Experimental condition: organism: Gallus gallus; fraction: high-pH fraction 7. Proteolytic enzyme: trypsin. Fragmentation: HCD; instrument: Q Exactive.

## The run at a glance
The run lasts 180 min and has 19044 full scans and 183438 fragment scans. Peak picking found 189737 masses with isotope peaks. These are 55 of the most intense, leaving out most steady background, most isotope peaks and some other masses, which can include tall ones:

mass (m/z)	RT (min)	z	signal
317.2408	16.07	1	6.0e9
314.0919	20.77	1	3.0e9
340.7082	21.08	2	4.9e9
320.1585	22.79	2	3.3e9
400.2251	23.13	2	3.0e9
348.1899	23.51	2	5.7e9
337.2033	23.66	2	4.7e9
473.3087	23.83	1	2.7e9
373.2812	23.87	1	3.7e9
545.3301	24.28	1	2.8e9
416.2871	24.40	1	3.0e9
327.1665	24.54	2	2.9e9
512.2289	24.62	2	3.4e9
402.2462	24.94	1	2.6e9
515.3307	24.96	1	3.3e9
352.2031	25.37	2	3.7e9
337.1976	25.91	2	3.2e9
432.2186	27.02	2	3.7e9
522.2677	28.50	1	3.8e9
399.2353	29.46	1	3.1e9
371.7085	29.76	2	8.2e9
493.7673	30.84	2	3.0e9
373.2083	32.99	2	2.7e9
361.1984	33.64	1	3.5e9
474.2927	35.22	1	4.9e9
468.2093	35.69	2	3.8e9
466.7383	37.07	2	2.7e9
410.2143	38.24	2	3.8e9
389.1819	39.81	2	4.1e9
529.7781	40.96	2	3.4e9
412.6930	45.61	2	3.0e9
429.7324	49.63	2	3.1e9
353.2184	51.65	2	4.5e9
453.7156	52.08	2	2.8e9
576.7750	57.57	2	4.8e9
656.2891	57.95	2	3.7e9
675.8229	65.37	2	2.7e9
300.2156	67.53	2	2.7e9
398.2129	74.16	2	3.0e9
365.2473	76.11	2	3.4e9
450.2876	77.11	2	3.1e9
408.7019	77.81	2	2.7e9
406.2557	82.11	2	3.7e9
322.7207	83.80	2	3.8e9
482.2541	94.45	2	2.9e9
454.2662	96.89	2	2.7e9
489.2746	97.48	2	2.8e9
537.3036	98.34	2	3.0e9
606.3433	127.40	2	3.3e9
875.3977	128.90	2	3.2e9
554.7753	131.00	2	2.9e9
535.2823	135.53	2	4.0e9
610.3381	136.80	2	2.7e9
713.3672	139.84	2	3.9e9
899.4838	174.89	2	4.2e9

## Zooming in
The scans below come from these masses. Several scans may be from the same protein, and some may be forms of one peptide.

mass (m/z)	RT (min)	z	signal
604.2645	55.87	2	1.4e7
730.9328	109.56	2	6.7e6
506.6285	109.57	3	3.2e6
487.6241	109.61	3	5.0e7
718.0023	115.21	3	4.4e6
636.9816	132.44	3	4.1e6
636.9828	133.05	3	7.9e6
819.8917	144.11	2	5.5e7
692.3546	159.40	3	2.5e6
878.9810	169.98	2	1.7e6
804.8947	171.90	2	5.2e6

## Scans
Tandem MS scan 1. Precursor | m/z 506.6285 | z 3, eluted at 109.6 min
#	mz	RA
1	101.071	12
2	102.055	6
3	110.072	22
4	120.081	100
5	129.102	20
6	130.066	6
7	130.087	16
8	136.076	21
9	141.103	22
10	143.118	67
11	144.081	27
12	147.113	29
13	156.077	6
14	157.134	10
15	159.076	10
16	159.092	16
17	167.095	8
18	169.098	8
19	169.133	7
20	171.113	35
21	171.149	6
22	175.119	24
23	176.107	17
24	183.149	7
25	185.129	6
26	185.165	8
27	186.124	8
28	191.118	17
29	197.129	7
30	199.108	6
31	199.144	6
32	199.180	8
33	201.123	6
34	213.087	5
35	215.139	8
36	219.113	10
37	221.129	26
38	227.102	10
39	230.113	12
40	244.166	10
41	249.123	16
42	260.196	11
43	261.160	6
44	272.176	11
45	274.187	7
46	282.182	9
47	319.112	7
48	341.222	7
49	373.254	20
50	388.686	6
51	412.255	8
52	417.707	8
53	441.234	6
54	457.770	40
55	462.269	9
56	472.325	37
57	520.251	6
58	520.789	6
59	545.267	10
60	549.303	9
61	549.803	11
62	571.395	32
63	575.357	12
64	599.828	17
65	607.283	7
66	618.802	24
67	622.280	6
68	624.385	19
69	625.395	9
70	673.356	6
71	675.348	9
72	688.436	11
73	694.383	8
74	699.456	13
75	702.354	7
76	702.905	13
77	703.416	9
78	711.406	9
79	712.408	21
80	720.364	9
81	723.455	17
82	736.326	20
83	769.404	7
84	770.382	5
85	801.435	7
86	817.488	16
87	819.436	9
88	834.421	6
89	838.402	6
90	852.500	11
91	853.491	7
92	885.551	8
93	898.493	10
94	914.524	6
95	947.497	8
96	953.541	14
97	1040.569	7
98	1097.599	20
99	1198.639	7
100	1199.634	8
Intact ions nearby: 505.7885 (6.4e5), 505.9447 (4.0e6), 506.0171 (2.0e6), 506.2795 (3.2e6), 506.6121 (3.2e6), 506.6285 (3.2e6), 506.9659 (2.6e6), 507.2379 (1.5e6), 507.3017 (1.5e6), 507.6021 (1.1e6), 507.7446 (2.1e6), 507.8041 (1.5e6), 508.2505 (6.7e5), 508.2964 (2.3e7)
Assignments:
175.119  y(1)
274.187  y(2)
373.254  y(3)
472.325  y(4)
571.395  y(5)
699.456  y(6)
885.551  y(8)
702.905  y(12)^2
720.364  b(6)
819.436  b(7)
947.497  b(8)
694.383  y(12)-NH3^2
702.354  b(6)-H2O
801.435  b(7)-H2O
183.149  a(2)
101.071  Q immonium
102.055  E immonium
110.072  H immonium
Interpretation: LPEH(cam)VSVQVVVVR - outside chance, 25%; LPE(cam)HVSVQVVVVR - outside chance, 5%
Same sequence; the site is what is uncertain.
From: Parvin beta (PARVB, A0A8V0YLM1), if the peptide is right

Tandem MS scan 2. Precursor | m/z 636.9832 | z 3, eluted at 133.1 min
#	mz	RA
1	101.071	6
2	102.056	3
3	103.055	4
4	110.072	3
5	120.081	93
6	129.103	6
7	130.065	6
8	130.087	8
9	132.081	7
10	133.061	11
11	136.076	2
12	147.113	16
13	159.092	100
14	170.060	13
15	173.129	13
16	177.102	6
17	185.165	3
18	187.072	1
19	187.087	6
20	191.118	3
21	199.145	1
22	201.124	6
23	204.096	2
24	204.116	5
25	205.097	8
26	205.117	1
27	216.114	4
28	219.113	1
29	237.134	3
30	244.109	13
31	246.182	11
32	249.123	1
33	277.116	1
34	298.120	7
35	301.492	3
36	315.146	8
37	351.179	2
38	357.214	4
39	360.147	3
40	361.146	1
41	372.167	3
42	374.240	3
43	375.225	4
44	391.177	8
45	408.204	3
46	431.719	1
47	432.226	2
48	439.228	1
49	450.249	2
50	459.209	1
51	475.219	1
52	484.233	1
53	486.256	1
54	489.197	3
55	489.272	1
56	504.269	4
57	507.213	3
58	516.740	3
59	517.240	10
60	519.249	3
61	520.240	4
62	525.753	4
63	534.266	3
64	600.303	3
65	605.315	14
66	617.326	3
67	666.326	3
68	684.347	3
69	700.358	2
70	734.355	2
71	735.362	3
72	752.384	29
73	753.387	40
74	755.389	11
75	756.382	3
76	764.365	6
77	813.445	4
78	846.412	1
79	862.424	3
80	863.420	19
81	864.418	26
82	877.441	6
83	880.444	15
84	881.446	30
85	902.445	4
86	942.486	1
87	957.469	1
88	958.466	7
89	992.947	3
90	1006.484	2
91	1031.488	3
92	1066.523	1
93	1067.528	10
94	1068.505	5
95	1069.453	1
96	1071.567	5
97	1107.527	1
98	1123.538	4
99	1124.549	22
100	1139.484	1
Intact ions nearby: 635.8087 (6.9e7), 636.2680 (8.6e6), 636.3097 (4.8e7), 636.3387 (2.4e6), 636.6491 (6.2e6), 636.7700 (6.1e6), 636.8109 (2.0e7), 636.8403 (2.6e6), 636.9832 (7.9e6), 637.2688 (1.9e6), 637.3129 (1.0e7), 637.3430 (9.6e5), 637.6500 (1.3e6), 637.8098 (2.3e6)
Assignments:
147.113  y(1)
374.240  y(4)
489.272  y(5)
617.326  y(6)
764.365  y(7)
877.441  y(8)
439.228  y(8)^2
1006.484  y(9)
237.134  b(2)
351.179  b(3)
450.249  b(4)
684.347  b(6)
755.389  b(7)
902.445  b(8)
1031.488  b(9)
129.103  y(1)-H2O
130.087  y(1)-NH3
357.214  y(4)-NH3
600.303  y(6)-NH3
813.445  y(8)-CH4SO
942.486  y(9)-CH4SO
666.326  b(6)-H2O
101.071  Q immonium
102.056  E immonium
110.072  H immonium
120.081  F immonium
Interpretation: VHNVSFAFELM(ox)QDGGLK at M+1 - secure, 99%
From: Parvin beta (PARVB, A0A8V0YLM1)

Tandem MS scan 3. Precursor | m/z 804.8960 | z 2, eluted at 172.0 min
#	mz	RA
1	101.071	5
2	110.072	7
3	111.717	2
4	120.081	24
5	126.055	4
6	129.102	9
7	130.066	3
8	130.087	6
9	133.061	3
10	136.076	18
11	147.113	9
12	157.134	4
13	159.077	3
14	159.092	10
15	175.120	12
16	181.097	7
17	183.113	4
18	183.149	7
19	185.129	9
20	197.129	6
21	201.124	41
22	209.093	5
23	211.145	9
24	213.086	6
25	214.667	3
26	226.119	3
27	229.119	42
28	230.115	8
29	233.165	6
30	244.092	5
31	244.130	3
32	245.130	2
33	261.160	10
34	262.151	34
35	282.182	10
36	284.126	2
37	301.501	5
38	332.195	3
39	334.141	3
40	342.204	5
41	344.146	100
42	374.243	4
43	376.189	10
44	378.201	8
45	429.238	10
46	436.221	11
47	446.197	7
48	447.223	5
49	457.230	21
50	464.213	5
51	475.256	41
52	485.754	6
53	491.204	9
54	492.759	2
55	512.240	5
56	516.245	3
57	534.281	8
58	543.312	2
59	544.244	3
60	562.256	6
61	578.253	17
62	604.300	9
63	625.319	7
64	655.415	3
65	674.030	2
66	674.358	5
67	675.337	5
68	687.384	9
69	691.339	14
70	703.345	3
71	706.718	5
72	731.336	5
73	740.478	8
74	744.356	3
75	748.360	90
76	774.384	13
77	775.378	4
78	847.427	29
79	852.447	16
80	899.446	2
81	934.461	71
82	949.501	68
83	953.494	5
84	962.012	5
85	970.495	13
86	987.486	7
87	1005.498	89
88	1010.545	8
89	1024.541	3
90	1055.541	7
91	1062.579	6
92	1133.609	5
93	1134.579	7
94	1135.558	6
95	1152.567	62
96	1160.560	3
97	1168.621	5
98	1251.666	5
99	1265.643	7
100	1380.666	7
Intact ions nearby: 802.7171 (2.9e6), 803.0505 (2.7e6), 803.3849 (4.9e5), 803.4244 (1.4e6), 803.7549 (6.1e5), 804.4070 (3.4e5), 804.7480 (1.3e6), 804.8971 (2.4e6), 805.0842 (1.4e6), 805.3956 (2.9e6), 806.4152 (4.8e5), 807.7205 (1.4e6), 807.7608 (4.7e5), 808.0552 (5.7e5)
Assignments:
175.120  y(1)
262.151  y(2)
464.213  y(4)
578.253  y(5)
691.339  y(6)
748.360  y(7)
847.427  y(8)
934.461  y(9)
1005.498  y(10)
1152.567  y(11)
1265.643  y(12)
1380.666  y(13)
229.119  b(2)
344.146  b(3)
457.230  b(4)
604.300  b(5)
675.337  b(6)
446.197  y(4)-H2O
731.336  y(7)-NH3
987.486  y(10)-H2O
744.356  b(7)-H2O
201.124  a(2)
429.238  a(4)
159.077  int(AS)
226.119  int(SVG-H2O)
233.165  int(LF-CO)
244.130  int(SVG)
261.160  int(LF)
332.195  int(LFA)
342.204  int(LDL)
376.189  int(DLF)
447.223  int(DLFA)
120.081  F immonium
Interpretation: DLDLFASVGLNSDSR - secure, 99%
From: Stromal membrane-associated protein 2 (SMAP2, Q5F413)

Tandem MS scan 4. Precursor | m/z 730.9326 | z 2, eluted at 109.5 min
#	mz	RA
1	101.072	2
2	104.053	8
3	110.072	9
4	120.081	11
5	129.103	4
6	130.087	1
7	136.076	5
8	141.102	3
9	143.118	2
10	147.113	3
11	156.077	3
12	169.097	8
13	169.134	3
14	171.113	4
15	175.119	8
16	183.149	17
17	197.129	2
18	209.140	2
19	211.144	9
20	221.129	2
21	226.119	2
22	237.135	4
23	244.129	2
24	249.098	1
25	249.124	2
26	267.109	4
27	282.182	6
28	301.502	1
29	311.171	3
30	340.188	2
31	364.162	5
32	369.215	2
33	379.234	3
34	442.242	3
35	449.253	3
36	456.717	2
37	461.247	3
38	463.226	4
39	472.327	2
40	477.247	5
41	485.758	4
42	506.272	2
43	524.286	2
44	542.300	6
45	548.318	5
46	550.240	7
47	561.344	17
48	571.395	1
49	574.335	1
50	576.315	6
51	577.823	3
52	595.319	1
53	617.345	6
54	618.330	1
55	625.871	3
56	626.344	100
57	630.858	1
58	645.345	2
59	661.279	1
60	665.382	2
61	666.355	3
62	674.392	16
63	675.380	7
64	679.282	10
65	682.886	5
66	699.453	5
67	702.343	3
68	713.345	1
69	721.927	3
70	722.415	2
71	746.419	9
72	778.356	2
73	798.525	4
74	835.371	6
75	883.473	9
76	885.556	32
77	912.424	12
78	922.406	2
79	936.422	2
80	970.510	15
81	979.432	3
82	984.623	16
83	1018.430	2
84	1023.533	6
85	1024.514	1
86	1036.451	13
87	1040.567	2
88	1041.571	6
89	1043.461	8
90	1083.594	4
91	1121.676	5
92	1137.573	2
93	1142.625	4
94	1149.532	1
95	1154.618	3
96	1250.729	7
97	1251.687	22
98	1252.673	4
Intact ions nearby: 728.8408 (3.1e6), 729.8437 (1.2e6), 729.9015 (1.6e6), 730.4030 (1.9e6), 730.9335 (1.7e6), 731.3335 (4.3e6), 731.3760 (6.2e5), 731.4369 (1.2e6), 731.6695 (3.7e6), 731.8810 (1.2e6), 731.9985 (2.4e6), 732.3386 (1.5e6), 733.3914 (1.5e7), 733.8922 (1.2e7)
Assignments:
175.119  y(1)
472.327  y(4)
571.395  y(5)
699.453  y(6)
798.525  y(7)
885.556  y(8)
984.623  y(9)
1121.676  y(10)
561.344  y(10)^2
1250.729  y(11)
625.871  y(11)^2
674.392  y(12)^2
211.144  b(2)
340.188  b(3)
477.247  b(4)
576.315  b(5)
665.382  y(12)-H2O^2
183.149  a(2)
449.253  a(4)
548.318  a(5)
721.927  prec-H2O^2
722.415  prec-NH3^2
364.162  int(PEH)
101.072  Q immonium
110.072  H immonium
Interpretation: LPEHVSVQVVVVR - secure, 99%
From: Parvin beta (PARVB, A0A8V0YLM1)
Another precursor seems to contribute: TAIHTAAMDMLGGSGVESQC(cam)R, 3+, precursor 731.34. Ions: b(5) 524.286, y(4) 550.240, b(6) 595.319, b(7) 666.355, y(5) 679.282, y(6) 778.356, y(7) 835.371, b(9) 912.424, y(8) 922.406, y(9) 979.432, y(10) 1036.451, b(10) 1043.461, y(11) 1149.532

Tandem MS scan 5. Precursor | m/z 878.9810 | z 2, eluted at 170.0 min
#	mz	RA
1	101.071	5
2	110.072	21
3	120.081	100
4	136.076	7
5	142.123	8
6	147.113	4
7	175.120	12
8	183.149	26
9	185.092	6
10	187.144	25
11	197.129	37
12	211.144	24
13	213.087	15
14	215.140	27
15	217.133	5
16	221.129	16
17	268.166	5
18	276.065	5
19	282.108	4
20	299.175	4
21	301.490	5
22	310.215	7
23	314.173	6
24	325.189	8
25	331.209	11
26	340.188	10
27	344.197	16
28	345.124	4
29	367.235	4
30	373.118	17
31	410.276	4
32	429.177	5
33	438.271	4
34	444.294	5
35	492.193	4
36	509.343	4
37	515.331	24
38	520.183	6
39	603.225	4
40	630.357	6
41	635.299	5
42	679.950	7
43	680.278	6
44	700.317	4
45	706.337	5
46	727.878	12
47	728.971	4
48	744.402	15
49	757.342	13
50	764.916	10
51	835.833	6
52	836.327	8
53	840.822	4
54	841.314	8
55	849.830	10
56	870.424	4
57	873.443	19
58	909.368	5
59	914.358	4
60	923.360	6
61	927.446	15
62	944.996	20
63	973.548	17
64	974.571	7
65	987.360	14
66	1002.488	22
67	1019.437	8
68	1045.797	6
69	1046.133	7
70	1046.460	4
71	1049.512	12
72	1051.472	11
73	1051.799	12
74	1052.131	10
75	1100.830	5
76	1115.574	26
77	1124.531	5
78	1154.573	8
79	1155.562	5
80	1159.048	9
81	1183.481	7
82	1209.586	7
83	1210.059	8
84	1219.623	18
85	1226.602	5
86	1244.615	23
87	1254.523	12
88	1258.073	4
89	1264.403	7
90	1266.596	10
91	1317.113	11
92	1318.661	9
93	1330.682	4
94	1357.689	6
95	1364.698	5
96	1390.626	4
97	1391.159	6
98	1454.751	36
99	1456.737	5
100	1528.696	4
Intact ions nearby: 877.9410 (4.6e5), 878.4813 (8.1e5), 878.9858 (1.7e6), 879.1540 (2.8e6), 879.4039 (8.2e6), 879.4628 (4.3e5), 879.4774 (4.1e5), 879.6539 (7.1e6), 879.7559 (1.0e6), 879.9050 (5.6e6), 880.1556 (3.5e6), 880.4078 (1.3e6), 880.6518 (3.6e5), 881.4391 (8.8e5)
Assignments:
147.113  y(1)
635.299  y(7)
706.337  y(8)
1049.512  y(11)
1219.623  y(13)
764.916  y(16)^2
325.189  b(4)
438.271  b(5)
344.197  y(4)-H2O
410.276  a(5)
Interpretation: GGIPLVGITELAGESSAGK at M+1 - favoured, 75%; TLRDRGPYPADQVLR - outside chance, 5%
Different peptides fit this precursor.
From: DNA repair protein (XRCC3, A0A1L1RLK3), if the peptide is right

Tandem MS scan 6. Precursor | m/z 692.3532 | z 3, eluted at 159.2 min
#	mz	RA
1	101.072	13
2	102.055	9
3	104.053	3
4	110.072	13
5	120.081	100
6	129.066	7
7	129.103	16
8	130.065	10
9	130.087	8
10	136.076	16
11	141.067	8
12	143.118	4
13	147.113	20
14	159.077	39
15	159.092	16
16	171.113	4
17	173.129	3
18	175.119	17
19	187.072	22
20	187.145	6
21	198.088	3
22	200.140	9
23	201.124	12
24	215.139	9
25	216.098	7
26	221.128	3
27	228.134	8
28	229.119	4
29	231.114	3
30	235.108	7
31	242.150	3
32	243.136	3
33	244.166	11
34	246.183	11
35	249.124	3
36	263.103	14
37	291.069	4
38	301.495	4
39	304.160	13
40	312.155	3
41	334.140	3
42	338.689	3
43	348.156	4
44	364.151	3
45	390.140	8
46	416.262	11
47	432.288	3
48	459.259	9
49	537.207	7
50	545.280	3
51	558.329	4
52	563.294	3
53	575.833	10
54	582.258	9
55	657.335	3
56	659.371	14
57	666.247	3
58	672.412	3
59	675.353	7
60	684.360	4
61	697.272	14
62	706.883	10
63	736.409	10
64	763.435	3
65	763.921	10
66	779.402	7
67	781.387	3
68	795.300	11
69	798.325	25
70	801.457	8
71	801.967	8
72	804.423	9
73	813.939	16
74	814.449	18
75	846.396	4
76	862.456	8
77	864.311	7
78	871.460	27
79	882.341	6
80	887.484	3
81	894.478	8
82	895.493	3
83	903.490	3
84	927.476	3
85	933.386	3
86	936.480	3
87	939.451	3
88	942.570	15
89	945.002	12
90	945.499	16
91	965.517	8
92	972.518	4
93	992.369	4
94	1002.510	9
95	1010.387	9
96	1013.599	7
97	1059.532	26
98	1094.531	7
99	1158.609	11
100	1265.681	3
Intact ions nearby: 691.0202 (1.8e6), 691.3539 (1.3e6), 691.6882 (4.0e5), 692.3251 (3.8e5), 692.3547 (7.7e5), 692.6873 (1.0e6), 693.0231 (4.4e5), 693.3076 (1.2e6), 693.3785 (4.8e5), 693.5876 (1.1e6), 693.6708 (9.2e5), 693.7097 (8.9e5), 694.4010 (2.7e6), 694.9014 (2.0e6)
Assignments:
147.113  y(1)
246.183  y(2)
173.129  y(3)^2
432.288  y(4)
942.570  y(8)
1013.599  y(9)
575.833  y(10)^2
1265.681  y(11)
706.883  y(12)^2
763.435  y(13)^2
813.939  y(14)^2
871.460  y(15)^2
945.002  y(16)^2
187.072  b(2)
334.140  b(3)
129.103  y(1)-H2O
130.087  y(1)-NH3
862.456  y(15)-H2O^2
936.480  y(16)-NH3^2
159.077  a(2)
364.151  int(FDT)
110.072  H immonium
120.081  F immonium
945.499  y(16)^2 13C
Interpretation: DAFDTLFDHAPDK(cam)LSVVK - favoured, 70%
From: Parvin beta (PARVB, A0A8V0YLM1), if the peptide is right

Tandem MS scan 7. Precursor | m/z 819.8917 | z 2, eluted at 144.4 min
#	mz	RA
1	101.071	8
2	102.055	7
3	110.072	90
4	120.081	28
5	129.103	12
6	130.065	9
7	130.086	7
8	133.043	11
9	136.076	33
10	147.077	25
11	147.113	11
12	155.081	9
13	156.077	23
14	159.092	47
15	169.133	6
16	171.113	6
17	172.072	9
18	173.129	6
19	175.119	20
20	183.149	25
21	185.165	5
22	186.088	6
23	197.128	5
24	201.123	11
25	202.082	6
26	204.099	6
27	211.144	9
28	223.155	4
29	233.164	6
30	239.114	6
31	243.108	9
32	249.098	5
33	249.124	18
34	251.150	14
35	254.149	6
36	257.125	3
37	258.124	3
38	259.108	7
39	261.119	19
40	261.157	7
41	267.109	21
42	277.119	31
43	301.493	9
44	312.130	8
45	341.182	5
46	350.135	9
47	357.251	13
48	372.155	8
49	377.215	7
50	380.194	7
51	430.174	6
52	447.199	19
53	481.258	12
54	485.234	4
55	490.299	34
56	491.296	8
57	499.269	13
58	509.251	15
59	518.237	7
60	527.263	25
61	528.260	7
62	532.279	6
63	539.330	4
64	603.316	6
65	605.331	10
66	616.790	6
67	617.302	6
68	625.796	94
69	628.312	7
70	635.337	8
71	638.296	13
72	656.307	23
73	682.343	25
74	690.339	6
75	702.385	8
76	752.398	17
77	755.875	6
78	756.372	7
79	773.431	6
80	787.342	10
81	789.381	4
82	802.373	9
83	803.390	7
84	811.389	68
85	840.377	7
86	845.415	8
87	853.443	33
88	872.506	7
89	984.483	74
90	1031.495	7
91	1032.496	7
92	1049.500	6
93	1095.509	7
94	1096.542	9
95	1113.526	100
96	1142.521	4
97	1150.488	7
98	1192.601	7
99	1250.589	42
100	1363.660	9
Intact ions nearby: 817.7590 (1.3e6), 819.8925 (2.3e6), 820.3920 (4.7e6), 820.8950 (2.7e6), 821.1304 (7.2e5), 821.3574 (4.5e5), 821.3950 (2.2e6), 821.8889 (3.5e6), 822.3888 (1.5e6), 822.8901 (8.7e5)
Assignments: no assignments
Interpretation: no peptide assigned

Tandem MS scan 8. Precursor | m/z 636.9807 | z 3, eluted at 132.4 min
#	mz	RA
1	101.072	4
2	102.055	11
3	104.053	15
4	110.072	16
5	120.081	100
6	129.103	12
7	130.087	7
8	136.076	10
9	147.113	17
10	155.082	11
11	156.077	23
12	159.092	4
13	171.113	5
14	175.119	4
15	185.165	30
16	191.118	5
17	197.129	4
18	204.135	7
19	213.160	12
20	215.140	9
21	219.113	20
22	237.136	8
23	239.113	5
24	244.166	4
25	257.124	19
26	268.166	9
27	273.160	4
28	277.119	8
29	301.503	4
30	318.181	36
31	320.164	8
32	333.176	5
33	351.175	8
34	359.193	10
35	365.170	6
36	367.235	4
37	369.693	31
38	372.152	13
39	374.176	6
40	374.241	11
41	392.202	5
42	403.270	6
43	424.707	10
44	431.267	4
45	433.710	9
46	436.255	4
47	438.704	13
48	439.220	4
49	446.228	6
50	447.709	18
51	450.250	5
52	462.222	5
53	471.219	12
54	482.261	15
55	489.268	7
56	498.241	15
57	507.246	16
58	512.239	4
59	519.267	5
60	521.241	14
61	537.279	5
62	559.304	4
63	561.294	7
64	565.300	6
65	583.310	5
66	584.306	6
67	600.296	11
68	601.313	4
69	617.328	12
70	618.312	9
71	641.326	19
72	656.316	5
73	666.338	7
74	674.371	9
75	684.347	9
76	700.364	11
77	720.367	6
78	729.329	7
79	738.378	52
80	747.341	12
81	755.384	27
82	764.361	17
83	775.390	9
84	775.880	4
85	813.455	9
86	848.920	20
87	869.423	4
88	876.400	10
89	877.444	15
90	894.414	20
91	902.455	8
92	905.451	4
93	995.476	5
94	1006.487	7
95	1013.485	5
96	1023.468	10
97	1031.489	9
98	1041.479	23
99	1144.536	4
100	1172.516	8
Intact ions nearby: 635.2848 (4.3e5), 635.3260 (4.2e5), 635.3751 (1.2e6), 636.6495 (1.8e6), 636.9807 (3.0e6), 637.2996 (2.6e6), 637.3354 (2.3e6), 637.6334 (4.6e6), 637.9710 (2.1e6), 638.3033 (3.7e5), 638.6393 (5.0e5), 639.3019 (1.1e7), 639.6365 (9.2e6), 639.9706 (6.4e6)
Assignments:
147.113  y(1)
374.241  y(4)
489.268  y(5)
617.328  y(6)
764.361  y(7)
877.444  y(8)
439.220  y(8)^2
1006.487  y(9)
237.136  b(2)
351.175  b(3)
450.250  b(4)
537.279  b(5)
684.347  b(6)
755.384  b(7)
902.455  b(8)
1031.489  b(9)
129.103  y(1)-H2O
130.087  y(1)-NH3
600.296  y(6)-NH3
700.364  y(7)-CH4SO
747.341  y(7)-NH3
374.176  y(7)-NH3^2
519.267  b(5)-H2O
666.338  b(6)-H2O
1013.485  b(9)-H2O
507.246  b(9)-H2O^2
101.072  Q immonium
102.055  E immonium
104.053  M immonium
110.072  H immonium
120.081  F immonium
Interpretation: VHNVSFAFELM(ox)QDGGLK at M+1 - secure, 99%
From: Parvin beta (PARVB, A0A8V0YLM1)

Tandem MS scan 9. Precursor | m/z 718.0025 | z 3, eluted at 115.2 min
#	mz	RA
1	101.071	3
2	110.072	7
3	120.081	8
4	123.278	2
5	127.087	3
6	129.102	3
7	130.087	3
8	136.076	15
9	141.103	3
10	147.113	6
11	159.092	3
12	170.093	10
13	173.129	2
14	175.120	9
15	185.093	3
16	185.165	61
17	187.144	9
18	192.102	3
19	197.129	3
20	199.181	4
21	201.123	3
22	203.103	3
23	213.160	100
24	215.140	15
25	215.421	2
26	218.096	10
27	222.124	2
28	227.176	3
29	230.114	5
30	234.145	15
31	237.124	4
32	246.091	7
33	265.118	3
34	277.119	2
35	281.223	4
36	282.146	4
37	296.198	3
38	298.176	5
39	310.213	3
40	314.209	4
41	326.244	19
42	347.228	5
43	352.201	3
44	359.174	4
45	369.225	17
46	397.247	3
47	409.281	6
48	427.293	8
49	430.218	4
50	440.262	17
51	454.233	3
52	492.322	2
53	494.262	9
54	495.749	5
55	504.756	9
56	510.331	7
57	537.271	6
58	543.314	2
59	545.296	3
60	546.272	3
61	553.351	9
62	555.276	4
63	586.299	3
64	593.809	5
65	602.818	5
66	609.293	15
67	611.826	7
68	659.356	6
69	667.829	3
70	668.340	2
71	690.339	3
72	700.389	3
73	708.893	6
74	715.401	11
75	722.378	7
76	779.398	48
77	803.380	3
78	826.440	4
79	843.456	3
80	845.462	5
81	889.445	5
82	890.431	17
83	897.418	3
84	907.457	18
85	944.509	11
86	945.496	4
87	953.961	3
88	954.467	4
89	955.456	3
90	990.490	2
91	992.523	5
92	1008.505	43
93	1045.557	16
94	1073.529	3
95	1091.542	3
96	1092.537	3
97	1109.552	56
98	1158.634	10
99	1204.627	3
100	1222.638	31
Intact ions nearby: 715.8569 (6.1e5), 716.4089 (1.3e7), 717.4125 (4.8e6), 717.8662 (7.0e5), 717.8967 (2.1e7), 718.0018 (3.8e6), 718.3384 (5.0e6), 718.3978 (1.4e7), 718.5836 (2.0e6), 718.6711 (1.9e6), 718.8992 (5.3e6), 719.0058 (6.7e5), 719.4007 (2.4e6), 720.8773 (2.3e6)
Assignments:
175.120  y(1)
369.225  y(3)
440.262  y(4)
553.351  y(5)
845.462  y(7)
992.523  y(8)
803.380  y(13)^2
897.418  y(15)^2
953.961  y(16)^2
246.091  b(2)
359.174  b(3)
352.201  y(3)-NH3
218.096  a(2)
101.071  Q immonium
110.072  H immonium
120.081  F immonium
136.076  Y immonium
954.467  y(16)^2 13C
Interpretation: NMLSTHNQSM(ox)FEYLAPPR - probable, 90%
From: Cyclin-dependent kinase 9 (CDK9, Q5ZKN1)

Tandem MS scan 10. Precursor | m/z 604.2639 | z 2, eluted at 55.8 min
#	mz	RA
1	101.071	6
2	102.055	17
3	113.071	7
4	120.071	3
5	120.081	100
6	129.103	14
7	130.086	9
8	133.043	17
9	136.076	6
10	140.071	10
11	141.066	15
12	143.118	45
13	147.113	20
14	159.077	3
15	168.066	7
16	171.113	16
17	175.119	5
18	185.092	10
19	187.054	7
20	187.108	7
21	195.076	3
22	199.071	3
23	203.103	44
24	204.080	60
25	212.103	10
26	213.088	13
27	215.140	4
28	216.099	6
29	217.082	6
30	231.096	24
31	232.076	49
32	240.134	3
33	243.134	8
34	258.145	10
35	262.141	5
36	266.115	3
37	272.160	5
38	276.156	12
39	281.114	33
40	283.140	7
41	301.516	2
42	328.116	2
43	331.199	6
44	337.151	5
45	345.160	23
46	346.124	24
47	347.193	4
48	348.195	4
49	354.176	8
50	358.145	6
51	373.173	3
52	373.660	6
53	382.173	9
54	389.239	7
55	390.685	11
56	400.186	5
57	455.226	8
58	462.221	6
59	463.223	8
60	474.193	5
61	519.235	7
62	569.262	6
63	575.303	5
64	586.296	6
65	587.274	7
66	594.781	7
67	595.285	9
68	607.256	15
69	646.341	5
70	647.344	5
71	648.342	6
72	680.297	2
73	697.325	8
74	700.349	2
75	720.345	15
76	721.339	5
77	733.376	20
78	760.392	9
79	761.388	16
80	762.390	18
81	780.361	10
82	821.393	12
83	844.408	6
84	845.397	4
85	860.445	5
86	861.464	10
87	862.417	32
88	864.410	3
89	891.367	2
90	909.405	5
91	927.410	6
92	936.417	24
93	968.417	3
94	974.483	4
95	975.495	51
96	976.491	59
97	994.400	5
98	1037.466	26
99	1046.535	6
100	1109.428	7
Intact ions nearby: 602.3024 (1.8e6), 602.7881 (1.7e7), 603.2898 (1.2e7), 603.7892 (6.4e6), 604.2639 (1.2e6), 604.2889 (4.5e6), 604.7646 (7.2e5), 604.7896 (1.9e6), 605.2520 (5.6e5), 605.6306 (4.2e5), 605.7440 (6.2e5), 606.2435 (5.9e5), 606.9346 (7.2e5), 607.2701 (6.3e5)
Assignments:
281.114  y(2)
212.103  b(2)
283.140  b(3)
354.176  b(4)
455.226  b(5)
569.262  b(6)
697.325  b(7)
927.410  b(9)
195.076  b(2)-NH3
266.115  b(3)-NH3
337.151  b(4)-NH3
680.297  b(7)-NH3
780.361  b(8)-H2O
909.405  b(9)-H2O
101.071  Q immonium
102.055  E immonium
120.081  F immonium
Interpretation: NPAATNQTEFD - probable, 85%
From: Cyclin-dependent kinase 9 (CDK9, Q5ZKN1)

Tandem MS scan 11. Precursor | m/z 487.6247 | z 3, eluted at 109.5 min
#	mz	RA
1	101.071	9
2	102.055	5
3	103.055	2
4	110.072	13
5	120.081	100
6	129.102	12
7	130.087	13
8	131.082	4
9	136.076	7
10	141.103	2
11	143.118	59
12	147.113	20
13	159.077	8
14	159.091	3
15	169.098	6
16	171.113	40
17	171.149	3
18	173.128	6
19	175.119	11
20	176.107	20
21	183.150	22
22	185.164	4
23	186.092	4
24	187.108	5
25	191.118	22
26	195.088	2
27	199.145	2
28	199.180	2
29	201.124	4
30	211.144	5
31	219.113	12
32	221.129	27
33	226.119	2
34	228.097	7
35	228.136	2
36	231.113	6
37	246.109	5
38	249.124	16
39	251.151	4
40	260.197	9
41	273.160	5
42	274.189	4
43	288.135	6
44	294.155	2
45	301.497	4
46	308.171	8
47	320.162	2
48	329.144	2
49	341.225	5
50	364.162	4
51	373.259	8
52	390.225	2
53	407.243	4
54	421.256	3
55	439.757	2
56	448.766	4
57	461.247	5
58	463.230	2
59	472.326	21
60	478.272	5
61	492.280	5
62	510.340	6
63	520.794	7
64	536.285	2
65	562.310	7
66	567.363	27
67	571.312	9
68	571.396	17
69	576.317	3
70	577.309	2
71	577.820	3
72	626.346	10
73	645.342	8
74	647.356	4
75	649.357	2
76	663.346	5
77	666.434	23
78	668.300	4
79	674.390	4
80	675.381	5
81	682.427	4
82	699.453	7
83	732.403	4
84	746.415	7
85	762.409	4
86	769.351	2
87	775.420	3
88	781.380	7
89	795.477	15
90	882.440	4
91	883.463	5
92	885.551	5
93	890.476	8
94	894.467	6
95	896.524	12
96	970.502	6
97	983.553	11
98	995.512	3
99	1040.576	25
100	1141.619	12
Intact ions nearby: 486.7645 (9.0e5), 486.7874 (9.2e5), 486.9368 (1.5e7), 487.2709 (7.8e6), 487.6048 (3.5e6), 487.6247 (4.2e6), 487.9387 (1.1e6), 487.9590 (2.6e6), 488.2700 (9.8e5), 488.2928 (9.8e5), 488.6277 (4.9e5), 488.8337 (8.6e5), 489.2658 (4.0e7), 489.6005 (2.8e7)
Same neutral mass as scan 4, in a different charge state and at about the same time. The peaks in common include that scan's b(2), b(5), y(1), y(4), y(5), y(6), y(8) and y(12)^2.
Assignments:
175.119  y(1)
274.189  y(2)
373.259  y(3)
472.326  y(4)
571.396  y(5)
699.453  y(6)
885.551  y(8)
674.390  y(12)^2
211.144  b(2)
576.317  b(5)
663.346  b(6)
762.409  b(7)
890.476  b(8)
682.427  y(6)-NH3
645.342  b(6)-H2O
183.150  a(2)
101.071  Q immonium
102.055  E immonium
110.072  H immonium
Interpretation: LPEHVSVQVVVVR - secure, 99%
From: Parvin beta (PARVB, A0A8V0YLM1)
Another precursor seems to contribute: VAFTGSTEVGHLIK, 3+, precursor 486.94. Ions: y(1) 147.113, b(2) 171.113, y(2) 260.197, y(4) 510.340, y(5) 567.363, y(6) 666.434, y(7) 795.477, y(8) 896.524, y(9) 983.553, y(10) 1040.576, y(11) 1141.619

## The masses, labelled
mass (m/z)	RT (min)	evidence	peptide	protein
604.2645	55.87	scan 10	NPAATNQTEFD	CDK9
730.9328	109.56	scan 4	LPEHVSVQVVVVR	PARVB
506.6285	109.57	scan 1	LPEH(cam)VSVQVVVVR (only a guess)	PARVB, if the peptide is right
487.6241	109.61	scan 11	LPEHVSVQVVVVR	PARVB
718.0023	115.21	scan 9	NMLSTHNQSM(ox)FEYLAPPR	CDK9
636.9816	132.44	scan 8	VHNVSFAFELM(ox)QDGGLK at M+1	PARVB
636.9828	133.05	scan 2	VHNVSFAFELM(ox)QDGGLK at M+1	PARVB
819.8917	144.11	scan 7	unlabelled	-
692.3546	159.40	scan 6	DAFDTLFDHAPDK(cam)LSVVK (uncertain)	PARVB, if the peptide is right
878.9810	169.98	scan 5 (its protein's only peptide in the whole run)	GGIPLVGITELAGESSAGK at M+1 (uncertain)	XRCC3, if the peptide is right (rests on one peptide)
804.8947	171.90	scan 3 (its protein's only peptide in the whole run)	DLDLFASVGLNSDSR	SMAP2 (rests on one peptide)

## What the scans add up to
- Scans 2, 4, 8 and 11: 2 peptides of Parvin beta (PARVB, A0A8V0YLM1). These scans cover residues 200-212 and 317-333 of its 354 residues. Scans 1 and 6 may belong here too.
- Scans 9 and 10: 2 peptides of Cyclin-dependent kinase 9 (CDK9, Q5ZKN1). These scans cover residues 326-343 and 359-369 of its 372 residues.